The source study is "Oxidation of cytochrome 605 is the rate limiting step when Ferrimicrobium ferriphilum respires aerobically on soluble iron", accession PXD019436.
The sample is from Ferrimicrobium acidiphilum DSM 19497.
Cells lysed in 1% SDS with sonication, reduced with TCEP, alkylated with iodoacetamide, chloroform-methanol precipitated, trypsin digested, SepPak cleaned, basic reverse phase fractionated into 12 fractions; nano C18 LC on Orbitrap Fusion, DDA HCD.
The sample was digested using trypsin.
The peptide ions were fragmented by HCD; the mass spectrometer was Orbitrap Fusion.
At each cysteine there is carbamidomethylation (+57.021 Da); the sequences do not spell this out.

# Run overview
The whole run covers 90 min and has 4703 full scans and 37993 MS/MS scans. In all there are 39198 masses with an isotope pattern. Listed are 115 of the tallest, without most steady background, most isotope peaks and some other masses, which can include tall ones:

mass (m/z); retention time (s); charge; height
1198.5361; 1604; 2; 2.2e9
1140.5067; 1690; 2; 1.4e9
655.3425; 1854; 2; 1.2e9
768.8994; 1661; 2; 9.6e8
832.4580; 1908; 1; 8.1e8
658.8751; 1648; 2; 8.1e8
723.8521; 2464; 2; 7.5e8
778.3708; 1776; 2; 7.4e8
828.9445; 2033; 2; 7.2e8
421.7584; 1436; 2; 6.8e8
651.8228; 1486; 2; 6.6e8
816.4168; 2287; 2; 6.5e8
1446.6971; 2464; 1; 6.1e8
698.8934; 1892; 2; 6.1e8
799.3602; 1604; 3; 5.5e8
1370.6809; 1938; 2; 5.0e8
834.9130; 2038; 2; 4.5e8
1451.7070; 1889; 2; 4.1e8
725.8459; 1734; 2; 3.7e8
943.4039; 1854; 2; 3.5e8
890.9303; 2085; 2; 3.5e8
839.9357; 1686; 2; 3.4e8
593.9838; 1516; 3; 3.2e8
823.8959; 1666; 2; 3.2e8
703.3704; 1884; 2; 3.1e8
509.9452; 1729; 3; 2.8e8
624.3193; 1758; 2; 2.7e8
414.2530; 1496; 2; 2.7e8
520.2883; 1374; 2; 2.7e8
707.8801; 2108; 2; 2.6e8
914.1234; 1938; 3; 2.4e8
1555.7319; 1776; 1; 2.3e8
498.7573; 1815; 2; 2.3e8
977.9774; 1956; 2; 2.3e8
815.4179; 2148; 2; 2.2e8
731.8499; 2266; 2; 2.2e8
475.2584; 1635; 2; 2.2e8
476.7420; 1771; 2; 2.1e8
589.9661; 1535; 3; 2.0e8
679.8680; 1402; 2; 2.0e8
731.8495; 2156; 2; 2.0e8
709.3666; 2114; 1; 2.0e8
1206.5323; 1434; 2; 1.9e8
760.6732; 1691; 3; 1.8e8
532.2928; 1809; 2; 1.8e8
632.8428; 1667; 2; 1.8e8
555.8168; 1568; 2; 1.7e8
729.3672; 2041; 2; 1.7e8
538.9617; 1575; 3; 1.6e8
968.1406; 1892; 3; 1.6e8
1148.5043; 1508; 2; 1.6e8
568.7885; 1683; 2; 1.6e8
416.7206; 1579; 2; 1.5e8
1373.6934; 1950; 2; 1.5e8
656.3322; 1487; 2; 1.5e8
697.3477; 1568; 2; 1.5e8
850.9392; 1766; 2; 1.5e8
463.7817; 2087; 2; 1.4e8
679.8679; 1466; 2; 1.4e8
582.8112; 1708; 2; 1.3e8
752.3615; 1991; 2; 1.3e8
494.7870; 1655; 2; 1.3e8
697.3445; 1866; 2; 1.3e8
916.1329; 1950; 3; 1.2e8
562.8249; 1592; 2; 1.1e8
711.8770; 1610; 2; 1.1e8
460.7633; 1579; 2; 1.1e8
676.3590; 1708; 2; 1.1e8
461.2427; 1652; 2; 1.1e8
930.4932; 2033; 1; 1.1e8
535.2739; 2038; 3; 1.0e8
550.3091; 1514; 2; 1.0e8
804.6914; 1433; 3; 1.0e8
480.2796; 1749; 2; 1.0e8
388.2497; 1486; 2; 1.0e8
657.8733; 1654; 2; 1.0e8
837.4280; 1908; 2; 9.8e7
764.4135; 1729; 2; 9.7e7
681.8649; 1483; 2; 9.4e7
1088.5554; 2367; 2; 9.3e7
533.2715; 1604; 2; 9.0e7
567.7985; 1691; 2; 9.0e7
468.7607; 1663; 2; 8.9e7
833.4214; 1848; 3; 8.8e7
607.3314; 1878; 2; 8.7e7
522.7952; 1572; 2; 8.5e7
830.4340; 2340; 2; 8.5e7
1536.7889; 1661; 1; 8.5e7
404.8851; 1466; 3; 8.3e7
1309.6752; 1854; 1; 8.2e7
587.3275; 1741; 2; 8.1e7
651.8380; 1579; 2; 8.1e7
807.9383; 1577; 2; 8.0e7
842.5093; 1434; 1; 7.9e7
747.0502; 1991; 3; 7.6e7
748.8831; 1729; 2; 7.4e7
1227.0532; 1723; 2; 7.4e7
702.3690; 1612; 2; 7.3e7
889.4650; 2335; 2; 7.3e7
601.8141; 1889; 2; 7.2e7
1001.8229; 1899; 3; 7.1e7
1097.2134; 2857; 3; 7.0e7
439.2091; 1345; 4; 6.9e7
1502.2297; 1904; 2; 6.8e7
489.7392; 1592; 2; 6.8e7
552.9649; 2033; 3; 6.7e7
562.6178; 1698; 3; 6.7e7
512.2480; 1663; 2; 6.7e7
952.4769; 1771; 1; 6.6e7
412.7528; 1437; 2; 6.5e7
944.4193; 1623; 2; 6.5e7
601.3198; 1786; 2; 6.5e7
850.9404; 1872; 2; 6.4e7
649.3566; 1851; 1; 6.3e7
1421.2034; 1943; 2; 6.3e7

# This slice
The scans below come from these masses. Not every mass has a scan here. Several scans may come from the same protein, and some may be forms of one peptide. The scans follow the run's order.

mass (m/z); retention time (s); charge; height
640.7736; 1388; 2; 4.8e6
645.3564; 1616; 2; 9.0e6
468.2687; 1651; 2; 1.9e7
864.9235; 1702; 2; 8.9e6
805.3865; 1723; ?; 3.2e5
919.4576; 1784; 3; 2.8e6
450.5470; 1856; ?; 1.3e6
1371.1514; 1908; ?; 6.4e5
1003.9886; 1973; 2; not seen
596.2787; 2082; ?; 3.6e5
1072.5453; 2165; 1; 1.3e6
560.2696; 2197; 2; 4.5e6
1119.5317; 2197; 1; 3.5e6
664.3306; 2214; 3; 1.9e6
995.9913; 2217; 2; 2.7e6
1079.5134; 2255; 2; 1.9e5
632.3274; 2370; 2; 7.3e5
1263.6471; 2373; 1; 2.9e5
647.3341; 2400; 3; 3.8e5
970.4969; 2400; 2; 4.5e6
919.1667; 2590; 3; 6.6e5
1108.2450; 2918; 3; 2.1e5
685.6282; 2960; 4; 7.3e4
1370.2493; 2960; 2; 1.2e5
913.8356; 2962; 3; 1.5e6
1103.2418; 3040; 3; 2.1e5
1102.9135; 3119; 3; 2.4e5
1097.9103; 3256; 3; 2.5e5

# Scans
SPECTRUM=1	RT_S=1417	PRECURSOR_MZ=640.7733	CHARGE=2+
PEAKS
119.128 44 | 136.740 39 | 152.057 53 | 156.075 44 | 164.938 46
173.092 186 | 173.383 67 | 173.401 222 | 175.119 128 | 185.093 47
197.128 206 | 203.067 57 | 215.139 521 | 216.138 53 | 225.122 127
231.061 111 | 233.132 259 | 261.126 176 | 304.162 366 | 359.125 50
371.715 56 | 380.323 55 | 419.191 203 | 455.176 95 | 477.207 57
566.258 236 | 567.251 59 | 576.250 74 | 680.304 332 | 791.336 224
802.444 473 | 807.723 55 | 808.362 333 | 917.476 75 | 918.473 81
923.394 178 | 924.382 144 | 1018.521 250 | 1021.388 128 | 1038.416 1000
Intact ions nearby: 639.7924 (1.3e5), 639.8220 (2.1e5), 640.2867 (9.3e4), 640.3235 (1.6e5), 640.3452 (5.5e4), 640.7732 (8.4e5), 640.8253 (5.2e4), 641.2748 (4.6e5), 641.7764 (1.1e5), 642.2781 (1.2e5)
Interpretation: no peptide assigned

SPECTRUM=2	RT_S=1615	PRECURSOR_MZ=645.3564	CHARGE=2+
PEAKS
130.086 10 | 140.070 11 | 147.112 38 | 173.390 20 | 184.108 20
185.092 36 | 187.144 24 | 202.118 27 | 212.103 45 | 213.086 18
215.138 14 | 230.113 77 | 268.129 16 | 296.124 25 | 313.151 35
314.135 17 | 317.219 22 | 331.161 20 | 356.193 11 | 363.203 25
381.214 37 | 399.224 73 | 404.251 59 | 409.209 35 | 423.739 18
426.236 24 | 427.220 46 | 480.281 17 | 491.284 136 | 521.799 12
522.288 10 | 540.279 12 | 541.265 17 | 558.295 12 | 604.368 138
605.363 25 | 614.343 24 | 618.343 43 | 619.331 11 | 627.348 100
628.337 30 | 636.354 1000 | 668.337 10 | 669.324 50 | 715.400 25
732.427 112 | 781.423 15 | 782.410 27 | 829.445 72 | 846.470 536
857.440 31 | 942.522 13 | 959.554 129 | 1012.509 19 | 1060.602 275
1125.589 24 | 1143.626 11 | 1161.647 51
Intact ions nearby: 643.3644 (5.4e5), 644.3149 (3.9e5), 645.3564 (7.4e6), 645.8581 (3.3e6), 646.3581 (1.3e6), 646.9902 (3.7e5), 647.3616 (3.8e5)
Interpretation: QTTINQLSSGLK
Confidence: 99%
Ion assignments: 130.086 [y1-NH3]; 147.112 [y1]; 187.144 [internal TI-CO]; 202.118 [a2]; 212.103 [b2-H2O]; 213.086 [b2-NH3]; 215.138 [internal TI]; 230.113 [b2]; 313.151 [b3-H2O]; 314.135 [b3-NH3]; 317.219 [y3]; 331.161 [b3]; 356.193 [internal INQ]; 404.251 [y4]; 423.739 [y8++]; 426.236 [b4-H2O]; 427.220 [b4-NH3]; 480.281 [y9++]; 491.284 [y5]; 521.799 [y10-H2O++]; 522.288 [y10-NH3++]; 540.279 [b5-H2O]; 541.265 [b5-NH3]; 558.295 [b5]; 604.368 [y6]; 636.354 [precursor-H2O++]; 668.337 [b6-H2O]; 669.324 [b6-NH3]; 715.400 [y7-NH3]; 732.427 [y7]; 781.423 [b7-H2O]; 782.410 [b7-NH3]; 829.445 [y8-NH3]; 846.470 [y8]; 942.522 [y9-NH3]; 959.554 [y9]; 1012.509 [b10-H2O]; 1060.602 [y10]; 1125.589 [b11-H2O]; 1161.647 [y11]

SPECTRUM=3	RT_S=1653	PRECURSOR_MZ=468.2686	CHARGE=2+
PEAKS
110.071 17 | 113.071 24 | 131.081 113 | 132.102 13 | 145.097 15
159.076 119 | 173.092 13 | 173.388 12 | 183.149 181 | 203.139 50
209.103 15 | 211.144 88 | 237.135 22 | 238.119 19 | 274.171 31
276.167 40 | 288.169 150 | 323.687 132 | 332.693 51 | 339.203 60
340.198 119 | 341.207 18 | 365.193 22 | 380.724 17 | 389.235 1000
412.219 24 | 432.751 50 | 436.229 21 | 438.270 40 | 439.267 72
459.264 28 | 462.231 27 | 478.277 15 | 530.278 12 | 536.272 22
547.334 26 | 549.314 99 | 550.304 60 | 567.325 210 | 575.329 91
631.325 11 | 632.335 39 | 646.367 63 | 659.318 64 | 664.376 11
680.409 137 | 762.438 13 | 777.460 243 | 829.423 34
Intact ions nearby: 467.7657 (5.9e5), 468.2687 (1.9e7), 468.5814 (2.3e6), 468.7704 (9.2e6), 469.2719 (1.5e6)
Interpretation: unassigned
Some peaks fit a peptide that may have been co-isolated: RIMEEIGIADTR [z=3] - 276.167 [y2]; 462.231 [y4]; 530.278 [b4]; 632.335 [y6]; 659.318 [b5]; 829.423 [b7]

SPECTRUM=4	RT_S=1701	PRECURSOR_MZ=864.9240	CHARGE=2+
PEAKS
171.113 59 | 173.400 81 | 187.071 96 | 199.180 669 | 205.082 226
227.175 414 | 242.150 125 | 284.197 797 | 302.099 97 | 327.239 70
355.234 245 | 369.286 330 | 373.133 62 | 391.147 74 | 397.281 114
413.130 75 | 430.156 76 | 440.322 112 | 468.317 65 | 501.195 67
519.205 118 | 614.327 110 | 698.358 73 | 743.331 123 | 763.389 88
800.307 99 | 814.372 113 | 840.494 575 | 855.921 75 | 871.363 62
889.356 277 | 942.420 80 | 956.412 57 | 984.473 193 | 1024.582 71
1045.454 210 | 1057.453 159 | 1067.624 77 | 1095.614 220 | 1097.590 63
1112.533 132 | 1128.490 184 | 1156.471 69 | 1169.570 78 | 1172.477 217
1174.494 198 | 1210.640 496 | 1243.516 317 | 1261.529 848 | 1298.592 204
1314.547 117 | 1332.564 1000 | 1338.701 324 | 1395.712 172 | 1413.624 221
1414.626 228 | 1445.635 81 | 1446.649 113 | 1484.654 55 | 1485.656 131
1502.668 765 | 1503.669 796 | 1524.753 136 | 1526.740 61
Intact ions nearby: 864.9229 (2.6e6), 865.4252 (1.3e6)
Interpretation: LLGLASERPSADQGEDA
Confidence: 99%
Ion assignments: 171.113 [internal LG]; 187.071 [y2-H2O]; 199.180 [a2]; 205.082 [y2]; 227.175 [b2]; 242.150 [internal GLA]; 284.197 [b3]; 302.099 [internal GED]; 355.234 [internal LGLA]; 369.286 [a4]; 373.133 [y4-H2O]; 391.147 [y4]; 397.281 [b4]; 430.156 [internal DQGE]; 440.322 [a5]; 468.317 [b5]; 501.195 [y5-H2O]; 519.205 [y5]; 698.358 [b14++]; 743.331 [y15-NH3++]; 840.494 [b8]; 855.921 [precursor-H2O++]; 889.356 [y9]; 1024.582 [b10]; 1045.454 [y10]; 1067.624 [a11]; 1095.614 [b11]; 1174.494 [y11]; 1210.640 [b12]; 1243.516 [y12-H2O]; 1261.529 [y12]; 1314.547 [y13-H2O]; 1332.564 [y13]; 1338.701 [b13]; 1395.712 [b14]; 1484.654 [y15-H2O]; 1485.656 [y15-NH3]; 1502.668 [y15]; 1503.669 [y15 isotope]; 1524.753 [b15]

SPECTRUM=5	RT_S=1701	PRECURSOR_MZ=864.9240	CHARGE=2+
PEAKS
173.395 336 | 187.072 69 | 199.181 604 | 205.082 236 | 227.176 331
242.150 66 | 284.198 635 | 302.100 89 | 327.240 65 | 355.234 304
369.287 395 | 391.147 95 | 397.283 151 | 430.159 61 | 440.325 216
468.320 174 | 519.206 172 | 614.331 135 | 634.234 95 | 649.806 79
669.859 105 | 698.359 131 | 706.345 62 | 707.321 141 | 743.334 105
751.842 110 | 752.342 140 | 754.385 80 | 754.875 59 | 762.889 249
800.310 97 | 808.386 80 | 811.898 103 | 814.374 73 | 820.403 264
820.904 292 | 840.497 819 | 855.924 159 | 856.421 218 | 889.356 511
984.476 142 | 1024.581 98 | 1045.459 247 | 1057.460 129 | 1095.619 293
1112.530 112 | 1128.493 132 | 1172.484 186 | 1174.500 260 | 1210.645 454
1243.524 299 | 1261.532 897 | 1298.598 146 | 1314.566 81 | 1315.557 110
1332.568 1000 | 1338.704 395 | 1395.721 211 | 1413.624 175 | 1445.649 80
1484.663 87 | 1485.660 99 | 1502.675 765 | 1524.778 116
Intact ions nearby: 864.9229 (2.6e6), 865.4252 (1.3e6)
The same precursor as scan 4 and at about the same time. Shared peaks include that scan's y4, y5, y9, y10, y11, y12, y13 and y15.
Interpretation: LLGLASERPSADQGEDA
Confidence: 99%
Ion assignments: 187.072 [y2-H2O]; 199.181 [a2]; 205.082 [y2]; 227.176 [b2]; 242.150 [internal GLA]; 284.198 [b3]; 302.100 [internal GED]; 355.234 [internal LGLA]; 369.287 [a4]; 391.147 [y4]; 397.283 [b4]; 430.159 [internal DQGE]; 440.325 [a5]; 468.320 [b5]; 519.206 [y5]; 634.234 [y6]; 669.859 [b13++]; 743.334 [y15-NH3++]; 751.842 [y15++]; 752.342 [y15++ isotope]; 762.889 [b15++]; 808.386 [y16++]; 820.403 [b16++]; 820.904 [b16++ isotope]; 840.497 [b8]; 855.924 [precursor-H2O++]; 856.421 [precursor-NH3++]; 889.356 [y9]; 1024.581 [b10]; 1045.459 [y10]; 1095.619 [b11]; 1174.500 [y11]; 1210.645 [b12]; 1243.524 [y12-H2O]; 1261.532 [y12]; 1314.566 [y13-H2O]; 1332.568 [y13]; 1338.704 [b13]; 1395.721 [b14]; 1445.649 [y14]; 1484.663 [y15-H2O]; 1485.660 [y15-NH3]; 1502.675 [y15]; 1524.778 [b15]

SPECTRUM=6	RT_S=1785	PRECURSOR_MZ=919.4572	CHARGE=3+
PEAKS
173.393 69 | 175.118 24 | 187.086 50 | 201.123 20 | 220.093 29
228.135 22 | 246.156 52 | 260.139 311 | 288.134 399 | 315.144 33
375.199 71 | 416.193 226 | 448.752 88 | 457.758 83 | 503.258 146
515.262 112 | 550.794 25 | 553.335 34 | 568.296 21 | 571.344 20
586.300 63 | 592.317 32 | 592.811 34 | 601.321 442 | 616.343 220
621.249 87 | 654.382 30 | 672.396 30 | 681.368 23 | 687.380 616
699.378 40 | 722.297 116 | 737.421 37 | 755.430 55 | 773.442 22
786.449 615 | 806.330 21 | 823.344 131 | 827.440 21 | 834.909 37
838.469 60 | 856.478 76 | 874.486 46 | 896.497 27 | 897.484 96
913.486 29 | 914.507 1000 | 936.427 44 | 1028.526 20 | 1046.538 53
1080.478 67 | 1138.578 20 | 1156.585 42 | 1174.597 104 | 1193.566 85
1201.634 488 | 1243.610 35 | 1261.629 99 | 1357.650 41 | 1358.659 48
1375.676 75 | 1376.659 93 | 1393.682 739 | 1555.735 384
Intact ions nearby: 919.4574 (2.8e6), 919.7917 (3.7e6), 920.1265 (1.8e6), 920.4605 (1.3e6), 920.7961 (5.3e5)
Interpretation: no peptide assigned

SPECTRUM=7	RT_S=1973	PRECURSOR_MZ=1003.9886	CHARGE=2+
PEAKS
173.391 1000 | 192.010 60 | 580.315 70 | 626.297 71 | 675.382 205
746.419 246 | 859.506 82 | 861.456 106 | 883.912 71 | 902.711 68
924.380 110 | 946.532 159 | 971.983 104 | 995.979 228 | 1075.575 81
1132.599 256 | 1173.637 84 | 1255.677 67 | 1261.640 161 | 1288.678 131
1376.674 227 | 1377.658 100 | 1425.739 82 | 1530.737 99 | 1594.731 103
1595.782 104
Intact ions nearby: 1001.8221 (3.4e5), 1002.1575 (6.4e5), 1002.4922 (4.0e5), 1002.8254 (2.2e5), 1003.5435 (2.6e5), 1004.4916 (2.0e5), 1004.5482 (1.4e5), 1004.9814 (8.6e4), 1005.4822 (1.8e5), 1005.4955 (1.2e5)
Interpretation: LGLEAM[Oxidation]DEGESLASGTALAR
Confidence: 90%
Ion assignments: 675.382 [y7]; 746.419 [y8]; 859.506 [y9]; 946.532 [y10]; 1075.575 [y11]; 1132.599 [y12]; 1261.640 [y13]; 1376.674 [y14]; 1530.737 [y16-CH4SO]; 1594.731 [y16]

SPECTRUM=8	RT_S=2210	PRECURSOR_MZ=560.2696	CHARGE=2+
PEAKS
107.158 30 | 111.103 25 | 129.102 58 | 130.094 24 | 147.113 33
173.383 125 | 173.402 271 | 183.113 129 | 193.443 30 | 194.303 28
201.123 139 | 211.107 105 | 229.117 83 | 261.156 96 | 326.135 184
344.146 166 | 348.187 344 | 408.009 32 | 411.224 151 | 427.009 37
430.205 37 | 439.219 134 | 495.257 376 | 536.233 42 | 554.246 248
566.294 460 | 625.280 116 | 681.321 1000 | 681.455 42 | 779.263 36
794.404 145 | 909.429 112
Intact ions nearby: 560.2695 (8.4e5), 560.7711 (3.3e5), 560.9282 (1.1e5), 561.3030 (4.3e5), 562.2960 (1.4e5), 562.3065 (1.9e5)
Interpretation: [Gln->pyro-Glu]-QVDLDAFSNK
Confidence: 99%
Ion assignments: 129.102 [y1-H2O]; 147.113 [y1]; 183.113 [a2]; 201.123 [internal DL-CO]; 211.107 [b2]; 229.117 [internal DL]; 261.156 [y2]; 326.135 [b3]; 344.146 [internal DLD]; 348.187 [y3]; 411.224 [a4]; 439.219 [b4]; 495.257 [y4]; 536.233 [b5-H2O]; 554.246 [b5]; 566.294 [y5]; 625.280 [b6]; 681.321 [y6]; 794.404 [y7]; 909.429 [y8]

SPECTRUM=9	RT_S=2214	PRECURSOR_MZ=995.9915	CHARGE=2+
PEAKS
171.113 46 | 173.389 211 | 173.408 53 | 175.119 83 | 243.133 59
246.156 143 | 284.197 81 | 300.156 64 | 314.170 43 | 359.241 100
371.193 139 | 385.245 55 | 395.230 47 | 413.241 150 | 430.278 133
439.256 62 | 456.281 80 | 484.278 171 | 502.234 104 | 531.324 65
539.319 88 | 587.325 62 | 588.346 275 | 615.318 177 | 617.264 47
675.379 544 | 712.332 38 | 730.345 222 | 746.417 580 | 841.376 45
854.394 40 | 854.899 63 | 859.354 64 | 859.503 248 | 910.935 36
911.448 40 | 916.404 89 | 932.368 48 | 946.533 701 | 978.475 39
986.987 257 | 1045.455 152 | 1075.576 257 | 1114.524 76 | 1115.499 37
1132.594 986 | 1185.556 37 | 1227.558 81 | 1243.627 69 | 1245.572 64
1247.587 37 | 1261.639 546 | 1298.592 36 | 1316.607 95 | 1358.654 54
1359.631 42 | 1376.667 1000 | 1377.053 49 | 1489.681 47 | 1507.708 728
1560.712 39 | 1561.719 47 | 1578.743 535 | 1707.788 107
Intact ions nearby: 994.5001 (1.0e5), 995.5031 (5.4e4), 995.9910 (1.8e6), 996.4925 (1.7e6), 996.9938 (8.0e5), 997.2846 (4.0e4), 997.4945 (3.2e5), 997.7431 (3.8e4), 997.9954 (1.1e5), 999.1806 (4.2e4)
Relative to scan 7, this peptide measures about 15.99 Da lighter. Shared peaks include that scan's y7, y8, y9, y10, y11, y12, y13 and y14. Moved by the same mass: that scan's y16 to 1578.743.
Interpretation: LGLEAMDEGESLASGTALAR
Confidence: 99%
Ion assignments: 171.113 [b2]; 175.119 [y1]; 243.133 [internal LE]; 246.156 [y2]; 284.197 [b3]; 300.156 [internal GLE]; 314.170 [internal LEA]; 359.241 [y3]; 371.193 [internal GLEA]; 385.245 [a4]; 395.230 [b4-H2O]; 413.241 [b4]; 430.278 [y4]; 456.281 [a5]; 484.278 [b5]; 531.324 [y5]; 587.325 [a6]; 588.346 [y6]; 615.318 [b6]; 675.379 [y7]; 712.332 [b7-H2O]; 730.345 [b7]; 746.417 [y8]; 841.376 [b8-H2O]; 854.394 [y17++]; 854.899 [y17++ isotope]; 859.503 [y9]; 910.935 [y18++]; 916.404 [b9]; 946.533 [y10]; 986.987 [precursor-H2O++]; 1045.455 [b10]; 1075.576 [y11]; 1132.594 [y12]; 1227.558 [b12-H2O]; 1243.627 [y13-H2O]; 1245.572 [b12]; 1261.639 [y13]; 1298.592 [b13-H2O]; 1316.607 [b13]; 1358.654 [y14-H2O]; 1359.631 [y14-NH3]; 1376.667 [y14]; 1507.708 [y15]; 1561.719 [b16]; 1578.743 [y16]; 1707.788 [y17]

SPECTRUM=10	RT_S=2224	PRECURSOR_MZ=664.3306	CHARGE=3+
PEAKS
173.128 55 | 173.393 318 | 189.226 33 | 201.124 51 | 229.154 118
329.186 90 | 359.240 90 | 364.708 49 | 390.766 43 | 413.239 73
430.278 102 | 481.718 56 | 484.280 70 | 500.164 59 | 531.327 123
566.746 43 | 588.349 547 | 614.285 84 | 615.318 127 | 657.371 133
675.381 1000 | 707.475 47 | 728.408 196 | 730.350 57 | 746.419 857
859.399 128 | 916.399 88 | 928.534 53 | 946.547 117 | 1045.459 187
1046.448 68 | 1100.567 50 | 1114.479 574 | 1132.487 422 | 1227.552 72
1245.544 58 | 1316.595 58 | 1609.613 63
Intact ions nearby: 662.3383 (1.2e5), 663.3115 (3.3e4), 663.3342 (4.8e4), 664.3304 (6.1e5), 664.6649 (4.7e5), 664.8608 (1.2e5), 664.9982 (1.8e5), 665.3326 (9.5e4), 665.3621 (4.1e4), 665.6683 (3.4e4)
Same neutral mass as scan 9, at another charge and at about the same time. The peaks in common include that scan's b13, y3, y4, y5, y6, y7, y8 and y10.
Interpretation: LGLEAMDEGESLASGTALAR
Confidence: 99%
Ion assignments: 173.128 [internal SL-CO]; 201.124 [internal SL]; 329.186 [y7-H2O++]; 359.240 [y3]; 364.708 [y8-H2O++]; 413.239 [b4]; 430.278 [y4]; 484.280 [b5]; 531.327 [y5]; 588.349 [y6]; 615.318 [b6]; 657.371 [y7-H2O]; 675.381 [y7]; 728.408 [y8-H2O]; 730.350 [b7]; 746.419 [y8]; 859.399 [b8]; 916.399 [b9]; 928.534 [y10-H2O]; 946.547 [y10]; 1045.459 [b10]; 1114.479 [b11-H2O]; 1132.487 [b11]; 1227.552 [b12-H2O]; 1245.544 [b12]; 1316.595 [b13]

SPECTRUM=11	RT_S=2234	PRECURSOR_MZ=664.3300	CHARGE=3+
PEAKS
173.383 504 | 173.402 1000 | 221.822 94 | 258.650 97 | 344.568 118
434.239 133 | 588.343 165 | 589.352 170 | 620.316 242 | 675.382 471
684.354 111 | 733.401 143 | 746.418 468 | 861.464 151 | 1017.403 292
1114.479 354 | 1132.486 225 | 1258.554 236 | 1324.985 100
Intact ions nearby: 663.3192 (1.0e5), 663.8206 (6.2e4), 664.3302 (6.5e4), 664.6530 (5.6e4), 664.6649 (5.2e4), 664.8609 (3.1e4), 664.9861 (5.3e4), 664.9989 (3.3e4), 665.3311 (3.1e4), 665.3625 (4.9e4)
The same neutral mass as scan 9, in a different charge state and at about the same time. The peaks in common include that scan's y6, y7 and y8.
Interpretation: LGLEAMDEGESLASGTALAR
Confidence: 60%
Ion assignments: 588.343 [y6]; 675.382 [y7]; 746.418 [y8]; 1114.479 [b11-H2O]; 1132.486 [b11]

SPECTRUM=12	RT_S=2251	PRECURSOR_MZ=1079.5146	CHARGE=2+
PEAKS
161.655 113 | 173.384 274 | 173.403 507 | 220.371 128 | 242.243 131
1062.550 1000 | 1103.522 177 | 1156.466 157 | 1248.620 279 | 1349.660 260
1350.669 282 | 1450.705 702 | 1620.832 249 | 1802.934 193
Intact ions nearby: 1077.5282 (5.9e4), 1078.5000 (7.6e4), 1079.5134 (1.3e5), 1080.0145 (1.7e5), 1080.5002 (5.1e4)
Interpretation: SSSEFGITTGEPGLDFAVSQ[Deamidated]K
Confidence: 75%
Ion assignments: 1062.550 [y10]; 1248.620 [y12]; 1349.660 [y13]; 1350.669 [y13 isotope]; 1450.705 [y14]; 1620.832 [y16]

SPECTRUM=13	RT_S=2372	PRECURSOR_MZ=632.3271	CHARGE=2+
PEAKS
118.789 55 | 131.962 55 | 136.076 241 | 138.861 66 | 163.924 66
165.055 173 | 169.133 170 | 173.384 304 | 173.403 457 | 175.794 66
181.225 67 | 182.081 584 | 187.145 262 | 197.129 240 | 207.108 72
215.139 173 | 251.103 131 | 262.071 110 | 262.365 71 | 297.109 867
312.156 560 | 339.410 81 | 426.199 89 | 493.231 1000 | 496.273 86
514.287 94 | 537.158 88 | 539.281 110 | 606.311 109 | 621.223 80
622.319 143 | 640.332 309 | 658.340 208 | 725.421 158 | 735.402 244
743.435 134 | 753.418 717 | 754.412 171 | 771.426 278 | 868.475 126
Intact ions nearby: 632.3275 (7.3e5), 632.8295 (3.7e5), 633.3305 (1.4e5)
Interpretation: TILGEGSLPVDY
Confidence: 99%
Ion assignments: 136.076 [imm(Y)]; 182.081 [y1]; 187.145 [a2]; 197.129 [b2-H2O]; 215.139 [b2]; 297.109 [y2]; 312.156 [internal PVD]; 493.231 [y4]; 496.273 [b5-H2O]; 514.287 [b5]; 606.311 [y5]; 640.332 [b7-H2O]; 658.340 [b7]; 753.418 [b8-H2O]; 771.426 [b8]; 868.475 [b9]

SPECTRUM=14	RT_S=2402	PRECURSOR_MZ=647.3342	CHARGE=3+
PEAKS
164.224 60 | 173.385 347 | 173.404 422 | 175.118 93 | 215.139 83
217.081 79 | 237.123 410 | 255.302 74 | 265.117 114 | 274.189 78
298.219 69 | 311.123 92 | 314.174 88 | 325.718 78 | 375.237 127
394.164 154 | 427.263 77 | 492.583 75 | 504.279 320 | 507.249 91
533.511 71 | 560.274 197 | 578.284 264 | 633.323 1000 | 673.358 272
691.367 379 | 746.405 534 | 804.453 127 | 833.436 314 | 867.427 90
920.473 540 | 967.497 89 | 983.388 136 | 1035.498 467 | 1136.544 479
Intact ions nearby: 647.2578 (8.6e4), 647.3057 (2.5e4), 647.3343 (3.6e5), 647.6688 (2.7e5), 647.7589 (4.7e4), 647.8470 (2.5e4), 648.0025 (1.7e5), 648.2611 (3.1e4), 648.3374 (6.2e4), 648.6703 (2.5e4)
Interpretation: TYELALITDSSLEETVR
Confidence: 99%
Ion assignments: 175.118 [y1]; 215.139 [internal IT]; 217.081 [internal TD]; 237.123 [a2]; 265.117 [b2]; 274.189 [y2]; 314.174 [internal ELA]; 375.237 [y3]; 394.164 [b3]; 504.279 [y4]; 507.249 [b4]; 560.274 [b5-H2O]; 578.284 [b5]; 633.323 [y5]; 673.358 [b6-H2O]; 691.367 [b6]; 746.405 [y6]; 804.453 [b7]; 833.436 [y7]; 920.473 [y8]; 1035.498 [y9]; 1136.544 [y10]

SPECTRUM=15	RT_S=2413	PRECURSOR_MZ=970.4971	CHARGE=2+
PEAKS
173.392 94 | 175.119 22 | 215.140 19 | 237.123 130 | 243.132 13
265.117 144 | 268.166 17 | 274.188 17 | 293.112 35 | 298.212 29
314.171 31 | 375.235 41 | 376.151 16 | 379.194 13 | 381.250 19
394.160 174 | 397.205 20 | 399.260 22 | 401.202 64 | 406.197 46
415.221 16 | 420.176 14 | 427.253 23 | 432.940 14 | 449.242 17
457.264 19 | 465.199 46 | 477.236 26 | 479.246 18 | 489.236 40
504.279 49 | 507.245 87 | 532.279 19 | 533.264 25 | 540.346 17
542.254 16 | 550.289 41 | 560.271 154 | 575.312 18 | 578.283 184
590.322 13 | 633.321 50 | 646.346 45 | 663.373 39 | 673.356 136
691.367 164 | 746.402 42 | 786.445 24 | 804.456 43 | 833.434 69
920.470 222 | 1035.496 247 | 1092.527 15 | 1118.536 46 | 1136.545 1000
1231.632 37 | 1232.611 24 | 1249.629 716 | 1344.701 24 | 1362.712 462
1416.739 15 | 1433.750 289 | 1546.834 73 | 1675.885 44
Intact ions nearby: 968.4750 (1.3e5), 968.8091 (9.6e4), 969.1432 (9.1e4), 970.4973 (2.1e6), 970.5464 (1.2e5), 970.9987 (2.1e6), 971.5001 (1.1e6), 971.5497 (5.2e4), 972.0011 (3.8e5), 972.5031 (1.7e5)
The same neutral mass as scan 14, at another charge and at about the same time. Recurring here: scan 14's y3, y4, y5, y6, y7, y8, y9 and y10.
Interpretation: TYELALITDSSLEETVR
Confidence: 99%
Ion assignments: 175.119 [y1]; 215.140 [internal IT]; 237.123 [a2]; 243.132 [internal EL]; 265.117 [b2]; 274.188 [y2]; 293.112 [internal YE]; 298.212 [internal LAL]; 314.171 [internal ELA]; 375.235 [y3]; 376.151 [b3-H2O]; 394.160 [b3]; 399.260 [internal ALIT]; 406.197 [internal YEL]; 427.253 [internal ELAL]; 477.236 [internal YELA]; 489.236 [b4-H2O]; 504.279 [y4]; 507.245 [b4]; 550.289 [a5]; 560.271 [b5-H2O]; 578.283 [b5]; 633.321 [y5]; 663.373 [a6]; 673.356 [b6-H2O]; 691.367 [b6]; 746.402 [y6]; 786.445 [b7-H2O]; 804.456 [b7]; 833.434 [y7]; 920.470 [y8]; 1035.496 [y9]; 1118.536 [y10-H2O]; 1136.545 [y10]; 1232.611 [y11-NH3]; 1249.629 [y11]; 1344.701 [y12-H2O]; 1362.712 [y12]; 1433.750 [y13]; 1546.834 [y14]; 1675.885 [y15]

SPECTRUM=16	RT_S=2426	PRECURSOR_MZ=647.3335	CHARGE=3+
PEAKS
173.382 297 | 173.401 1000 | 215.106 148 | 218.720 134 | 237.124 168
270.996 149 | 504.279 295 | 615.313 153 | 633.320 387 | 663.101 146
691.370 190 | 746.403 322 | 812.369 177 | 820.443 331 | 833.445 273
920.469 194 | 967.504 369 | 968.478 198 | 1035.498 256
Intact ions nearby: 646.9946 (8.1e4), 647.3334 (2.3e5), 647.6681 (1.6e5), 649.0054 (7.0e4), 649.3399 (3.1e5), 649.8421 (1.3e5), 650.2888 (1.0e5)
The same neutral mass as scan 15, at another charge and at about the same time. Shared peaks include that scan's b6, y4, y5, y6, y7, y8 and y9.
Interpretation: TYELALITDSSLEETVR
Confidence: 90%
Ion assignments: 237.124 [a2]; 504.279 [y4]; 615.313 [y5-H2O]; 633.320 [y5]; 691.370 [b6]; 746.403 [y6]; 833.445 [y7]; 920.469 [y8]; 1035.498 [y9]

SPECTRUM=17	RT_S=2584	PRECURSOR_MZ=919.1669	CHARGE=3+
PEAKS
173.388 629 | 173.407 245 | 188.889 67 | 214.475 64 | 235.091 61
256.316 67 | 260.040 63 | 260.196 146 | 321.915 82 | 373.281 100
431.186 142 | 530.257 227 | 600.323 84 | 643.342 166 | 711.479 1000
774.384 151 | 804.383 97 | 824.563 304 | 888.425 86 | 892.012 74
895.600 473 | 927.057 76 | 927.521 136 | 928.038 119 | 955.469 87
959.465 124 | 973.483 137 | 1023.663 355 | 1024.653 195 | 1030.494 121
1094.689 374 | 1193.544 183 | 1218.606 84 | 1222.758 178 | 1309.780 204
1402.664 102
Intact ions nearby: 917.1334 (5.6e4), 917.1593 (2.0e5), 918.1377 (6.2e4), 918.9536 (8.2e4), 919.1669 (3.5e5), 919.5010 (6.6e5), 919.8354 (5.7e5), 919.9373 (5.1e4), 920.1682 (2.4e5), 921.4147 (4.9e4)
Interpretation: SSQQVLMQAGVGM[Oxidation]LSQAQALPQLILK
Confidence: 99%
Ion assignments: 260.196 [y2]; 373.281 [y3]; 431.186 [b4]; 530.257 [b5]; 643.342 [b6]; 711.479 [y6]; 774.384 [b7]; 824.563 [y7]; 892.012 [y17++]; 895.600 [y8]; 927.521 [y18++]; 955.469 [b9-H2O]; 973.483 [b9]; 1023.663 [y9]; 1030.494 [b10]; 1094.689 [y10]; 1222.758 [y11]; 1309.780 [y12]

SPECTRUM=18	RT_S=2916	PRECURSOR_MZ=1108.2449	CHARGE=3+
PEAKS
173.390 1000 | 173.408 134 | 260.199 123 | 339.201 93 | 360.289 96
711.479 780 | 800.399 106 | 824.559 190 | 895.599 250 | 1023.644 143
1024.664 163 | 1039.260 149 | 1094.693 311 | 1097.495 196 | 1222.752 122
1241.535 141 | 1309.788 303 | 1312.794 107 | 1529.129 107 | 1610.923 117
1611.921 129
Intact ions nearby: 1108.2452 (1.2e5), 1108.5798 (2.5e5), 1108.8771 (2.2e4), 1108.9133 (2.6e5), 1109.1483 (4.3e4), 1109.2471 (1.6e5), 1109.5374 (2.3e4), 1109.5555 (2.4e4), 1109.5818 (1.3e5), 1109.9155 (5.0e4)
Compared with scan 17, this peptide measures about 567.23 Da heavier. The peaks in common include that scan's y2, y6, y7, y8, y9, y10, y11 and y12. Shifted by that mass: that scan's b5 to 1097.495 (b10 here).
Interpretation: AM[Oxidation]TTFSSQQVLM[Oxidation]QAGVGMLSQAQALPQLILK
Confidence: 75%
Other possibilities: AM[Oxidation]TTFSSQQVLMQAGVGM[Oxidation]LSQAQALPQLILK (15%)
The fragments leave the site open.
Ion assignments (top candidate): 260.199 [y2]; 339.201 [internal LPQ]; 711.479 [y6]; 824.559 [y7]; 895.599 [y8]; 1023.644 [y9]; 1094.693 [y10]; 1097.495 [b10]; 1222.752 [y11]; 1309.788 [y12]; 1610.923 [y15]; 1611.921 [y15 isotope]

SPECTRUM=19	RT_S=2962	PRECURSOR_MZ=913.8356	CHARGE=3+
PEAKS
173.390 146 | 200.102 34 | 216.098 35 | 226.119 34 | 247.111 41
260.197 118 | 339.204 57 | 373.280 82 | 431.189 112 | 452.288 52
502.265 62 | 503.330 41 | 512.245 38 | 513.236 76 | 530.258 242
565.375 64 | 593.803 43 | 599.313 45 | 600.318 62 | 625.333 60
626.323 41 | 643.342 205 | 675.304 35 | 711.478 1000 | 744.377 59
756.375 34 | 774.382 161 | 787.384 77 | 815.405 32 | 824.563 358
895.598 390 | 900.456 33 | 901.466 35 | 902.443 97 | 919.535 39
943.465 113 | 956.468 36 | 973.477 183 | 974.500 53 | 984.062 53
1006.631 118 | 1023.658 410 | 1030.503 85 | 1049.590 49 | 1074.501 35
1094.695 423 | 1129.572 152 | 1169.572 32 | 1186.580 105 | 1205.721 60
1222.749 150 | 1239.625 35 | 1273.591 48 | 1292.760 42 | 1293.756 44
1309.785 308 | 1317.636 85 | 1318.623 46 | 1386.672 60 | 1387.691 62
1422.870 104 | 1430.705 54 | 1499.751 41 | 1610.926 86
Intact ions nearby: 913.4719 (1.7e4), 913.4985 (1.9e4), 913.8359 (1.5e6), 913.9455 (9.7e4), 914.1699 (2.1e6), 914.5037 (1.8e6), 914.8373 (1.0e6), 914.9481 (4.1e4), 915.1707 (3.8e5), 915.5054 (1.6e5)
Against scan 17, the neutral mass is about 15.99 Da lighter. Recurring here: scan 17's y3, y6, y7, y8, y9, y10, y11 and y12. Shifted by that mass, divided by the ion's charge: that scan's y18++ to 919.535.
Interpretation: SSQQVLMQAGVGMLSQAQALPQLILK
Confidence: 99%
Ion assignments: 200.102 [internal QA]; 216.098 [internal SQ]; 226.119 [internal PQ]; 260.197 [y2]; 339.204 [internal LPQ]; 373.280 [y3]; 431.189 [b4]; 452.288 [internal LPQL]; 502.265 [a5]; 512.245 [b5-H2O]; 513.236 [b5-NH3]; 530.258 [b5]; 565.375 [internal PQLIL]; 625.333 [b6-H2O]; 643.342 [b6]; 711.478 [y6]; 756.375 [b7-H2O]; 774.382 [b7]; 824.563 [y7]; 895.598 [y8]; 902.443 [b8]; 919.535 [y18++]; 973.477 [b9]; 1006.631 [y9-NH3]; 1023.658 [y9]; 1030.503 [b10]; 1094.695 [y10]; 1129.572 [b11]; 1169.572 [b12-NH3]; 1186.580 [b12]; 1205.721 [y11-NH3]; 1222.749 [y11]; 1292.760 [y12-NH3]; 1293.756 [y12-NH3 isotope]; 1309.785 [y12]; 1317.636 [b13]; 1422.870 [y13]; 1430.705 [b14]; 1610.926 [y15]

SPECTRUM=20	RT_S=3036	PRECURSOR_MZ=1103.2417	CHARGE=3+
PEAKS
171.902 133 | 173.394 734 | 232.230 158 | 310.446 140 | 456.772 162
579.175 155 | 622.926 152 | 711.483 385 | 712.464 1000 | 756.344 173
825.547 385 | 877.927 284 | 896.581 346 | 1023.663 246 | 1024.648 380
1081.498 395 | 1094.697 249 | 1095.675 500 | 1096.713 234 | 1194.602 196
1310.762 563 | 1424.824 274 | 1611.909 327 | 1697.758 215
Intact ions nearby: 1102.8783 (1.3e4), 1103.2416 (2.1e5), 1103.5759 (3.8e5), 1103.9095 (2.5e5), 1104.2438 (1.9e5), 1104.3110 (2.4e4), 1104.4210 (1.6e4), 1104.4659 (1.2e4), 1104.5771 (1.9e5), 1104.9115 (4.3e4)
Interpretation: AMTTFSSQQVLM[Oxidation]QAGVGMLSQAQALPQ[Deamidated]LILK
Confidence: 70%
Other possibilities: AMTTFSSQQVLMQAGVGM[Oxidation]LSQAQALPQ[Deamidated]LILK (10%)
The fragments leave the site open.
Ion assignments (top candidate): 712.464 [y6]; 825.547 [y7]; 896.581 [y8]; 1024.648 [y9]; 1081.498 [b10]; 1095.675 [y10]; 1194.602 [b11]; 1310.762 [y12]; 1611.909 [y15]

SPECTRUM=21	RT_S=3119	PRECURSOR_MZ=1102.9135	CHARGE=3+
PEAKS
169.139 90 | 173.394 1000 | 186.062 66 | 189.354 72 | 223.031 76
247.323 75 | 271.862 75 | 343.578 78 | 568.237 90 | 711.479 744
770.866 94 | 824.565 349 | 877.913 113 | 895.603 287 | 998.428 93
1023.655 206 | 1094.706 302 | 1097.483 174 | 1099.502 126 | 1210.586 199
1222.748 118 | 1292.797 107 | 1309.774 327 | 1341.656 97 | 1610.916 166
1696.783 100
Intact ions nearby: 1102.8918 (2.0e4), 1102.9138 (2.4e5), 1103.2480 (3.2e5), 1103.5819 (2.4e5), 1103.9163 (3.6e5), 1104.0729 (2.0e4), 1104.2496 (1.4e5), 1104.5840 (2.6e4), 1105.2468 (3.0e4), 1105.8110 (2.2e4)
Compared with scan 17, this peptide measures about 551.24 Da heavier. Recurring here: scan 17's y6, y7, y8, y9, y10, y11 and y12.
Interpretation: AM[Oxidation]TTFSSQQVLMQAGVGMLSQAQALPQLILK
Confidence: 90%
Ion assignments: 568.237 [b5]; 711.479 [y6]; 824.565 [y7]; 895.603 [y8]; 998.428 [b9]; 1023.655 [y9]; 1094.706 [y10]; 1097.483 [b10]; 1210.586 [b11]; 1222.748 [y11]; 1309.774 [y12]; 1610.916 [y15]; 1696.783 [b16]

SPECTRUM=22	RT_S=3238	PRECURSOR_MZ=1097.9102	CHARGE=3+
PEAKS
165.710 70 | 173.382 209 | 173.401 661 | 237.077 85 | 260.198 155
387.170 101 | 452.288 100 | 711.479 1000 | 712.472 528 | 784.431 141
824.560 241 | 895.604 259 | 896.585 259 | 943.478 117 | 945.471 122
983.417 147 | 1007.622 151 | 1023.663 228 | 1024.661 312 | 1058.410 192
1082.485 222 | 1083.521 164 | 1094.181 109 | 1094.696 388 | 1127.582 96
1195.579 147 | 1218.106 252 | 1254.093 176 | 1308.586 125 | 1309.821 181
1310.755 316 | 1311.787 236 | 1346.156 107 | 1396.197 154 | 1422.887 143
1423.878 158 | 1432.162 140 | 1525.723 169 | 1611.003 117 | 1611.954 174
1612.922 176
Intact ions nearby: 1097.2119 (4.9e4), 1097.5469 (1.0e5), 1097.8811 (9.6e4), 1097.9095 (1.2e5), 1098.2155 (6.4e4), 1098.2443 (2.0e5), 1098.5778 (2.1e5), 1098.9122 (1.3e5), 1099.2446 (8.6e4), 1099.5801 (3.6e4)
Interpretation: AMTTFSSQQ[Deamidated]VLMQAGVGMLSQAQALPQLILK
Confidence: 45%
Other possibilities: AMTTFSSQ[Deamidated]QVLMQAGVGMLSQAQALPQLILK (40%)
The fragments leave the site open.
Ion assignments (top candidate): 260.198 [y2]; 387.170 [b4-H2O]; 452.288 [internal LPQL]; 711.479 [y6]; 824.560 [y7]; 895.604 [y8]; 983.417 [b9]; 1023.663 [y9]; 1082.485 [b10]; 1094.696 [y10]; 1195.579 [b11]; 1308.586 [b12-H2O]; 1422.887 [y13]; 1423.878 [y13 isotope]; 1525.723 [b14]

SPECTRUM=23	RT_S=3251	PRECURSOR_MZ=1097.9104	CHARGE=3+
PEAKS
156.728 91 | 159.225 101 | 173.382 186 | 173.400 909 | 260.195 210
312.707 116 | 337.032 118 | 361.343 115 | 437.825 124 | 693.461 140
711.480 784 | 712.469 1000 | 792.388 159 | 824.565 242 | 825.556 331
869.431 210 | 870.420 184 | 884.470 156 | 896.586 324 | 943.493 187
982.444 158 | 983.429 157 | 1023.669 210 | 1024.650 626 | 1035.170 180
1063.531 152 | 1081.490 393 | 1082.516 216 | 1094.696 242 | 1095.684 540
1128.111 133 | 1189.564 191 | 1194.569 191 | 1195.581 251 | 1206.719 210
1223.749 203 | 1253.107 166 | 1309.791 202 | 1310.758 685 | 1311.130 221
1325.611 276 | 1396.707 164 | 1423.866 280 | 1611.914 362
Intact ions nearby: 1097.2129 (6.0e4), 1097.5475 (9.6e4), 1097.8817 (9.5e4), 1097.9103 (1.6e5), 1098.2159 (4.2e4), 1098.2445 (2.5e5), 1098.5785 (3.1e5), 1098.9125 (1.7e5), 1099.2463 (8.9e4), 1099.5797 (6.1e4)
Interpretation: AMTTFSSQQVLMQAGVGMLSQAQALPQ[Deamidated]LILK
Confidence: 65%
Other possibilities: AMTTFSSQQVLMQAGVGMLSQAQ[Deamidated]ALPQLILK (10%)
The fragments leave the site open.
Ion assignments (top candidate): 260.195 [y2]; 712.469 [y6]; 825.556 [y7]; 896.586 [y8]; 982.444 [b9]; 1024.650 [y9]; 1081.490 [b10]; 1095.684 [y10]; 1194.569 [b11]; 1195.581 [b11 isotope]; 1206.719 [y11-NH3]; 1223.749 [y11]; 1310.758 [y12]; 1325.611 [b12]; 1423.866 [y13]; 1611.914 [y15]

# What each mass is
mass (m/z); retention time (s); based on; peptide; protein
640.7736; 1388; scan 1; unknown; -
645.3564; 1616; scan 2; QTTINQLSSGLK; hag
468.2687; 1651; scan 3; unknown; -
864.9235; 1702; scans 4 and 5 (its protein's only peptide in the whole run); LLGLASERPSADQGEDA; Uncharacterized protein (A0A0D8FUY0) (rests on one peptide)
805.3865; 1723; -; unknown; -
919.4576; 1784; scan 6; unknown; -
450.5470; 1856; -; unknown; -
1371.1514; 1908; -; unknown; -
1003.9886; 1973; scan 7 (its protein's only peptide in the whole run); LGLEAM[Oxidation]DEGESLASGTALAR; glkA (rests on one peptide)
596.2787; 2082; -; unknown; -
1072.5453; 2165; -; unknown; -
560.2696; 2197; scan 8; [Gln->pyro-Glu]-QVDLDAFSNK; Uncharacterized protein (A0A0D8FTL5)
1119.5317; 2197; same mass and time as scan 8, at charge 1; [Gln->pyro-Glu]-QVDLDAFSNK; Uncharacterized protein (A0A0D8FTL5)
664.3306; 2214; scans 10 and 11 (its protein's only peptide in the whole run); LGLEAMDEGESLASGTALAR; glkA (rests on one peptide)
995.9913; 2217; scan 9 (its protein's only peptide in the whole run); LGLEAMDEGESLASGTALAR; glkA (rests on one peptide)
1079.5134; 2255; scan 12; SSSEFGITTGEPGLDFAVSQ[Deamidated]K (uncertain); lpdG, if the peptide is right
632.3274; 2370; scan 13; TILGEGSLPVDY; lpdG
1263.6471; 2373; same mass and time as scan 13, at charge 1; TILGEGSLPVDY; lpdG
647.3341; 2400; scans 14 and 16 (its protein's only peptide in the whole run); TYELALITDSSLEETVR; rpsF (rests on one peptide)
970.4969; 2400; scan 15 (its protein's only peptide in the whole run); TYELALITDSSLEETVR; rpsF (rests on one peptide)
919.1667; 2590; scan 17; SSQQVLMQAGVGM[Oxidation]LSQAQALPQLILK; hag
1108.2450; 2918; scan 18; AM[Oxidation]TTFSSQQVLM[Oxidation]QAGVGMLSQAQALPQLILK (site uncertain); hag
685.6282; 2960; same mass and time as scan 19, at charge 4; SSQQVLMQAGVGMLSQAQALPQLILK; hag
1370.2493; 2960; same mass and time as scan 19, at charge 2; SSQQVLMQAGVGMLSQAQALPQLILK; hag
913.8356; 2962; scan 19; SSQQVLMQAGVGMLSQAQALPQLILK; hag
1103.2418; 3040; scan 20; AMTTFSSQQVLM[Oxidation]QAGVGMLSQAQALPQ[Deamidated]LILK (uncertain); hag, if the peptide is right
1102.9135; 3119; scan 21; AM[Oxidation]TTFSSQQVLMQAGVGMLSQAQALPQLILK; hag
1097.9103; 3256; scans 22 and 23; AMTTFSSQQVLMQAGVGMLSQAQALPQ[Deamidated]LILK (uncertain); hag, if the peptide is right

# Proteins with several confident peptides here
- Scans 2, 17, 18, 19, 21 and 22: 3 peptides of Flagellin (hag, A0A0D8FYD3). These scans cover residues 26-37 and 244-274 of its 277 residues. Scans 20 and 23 may belong here too.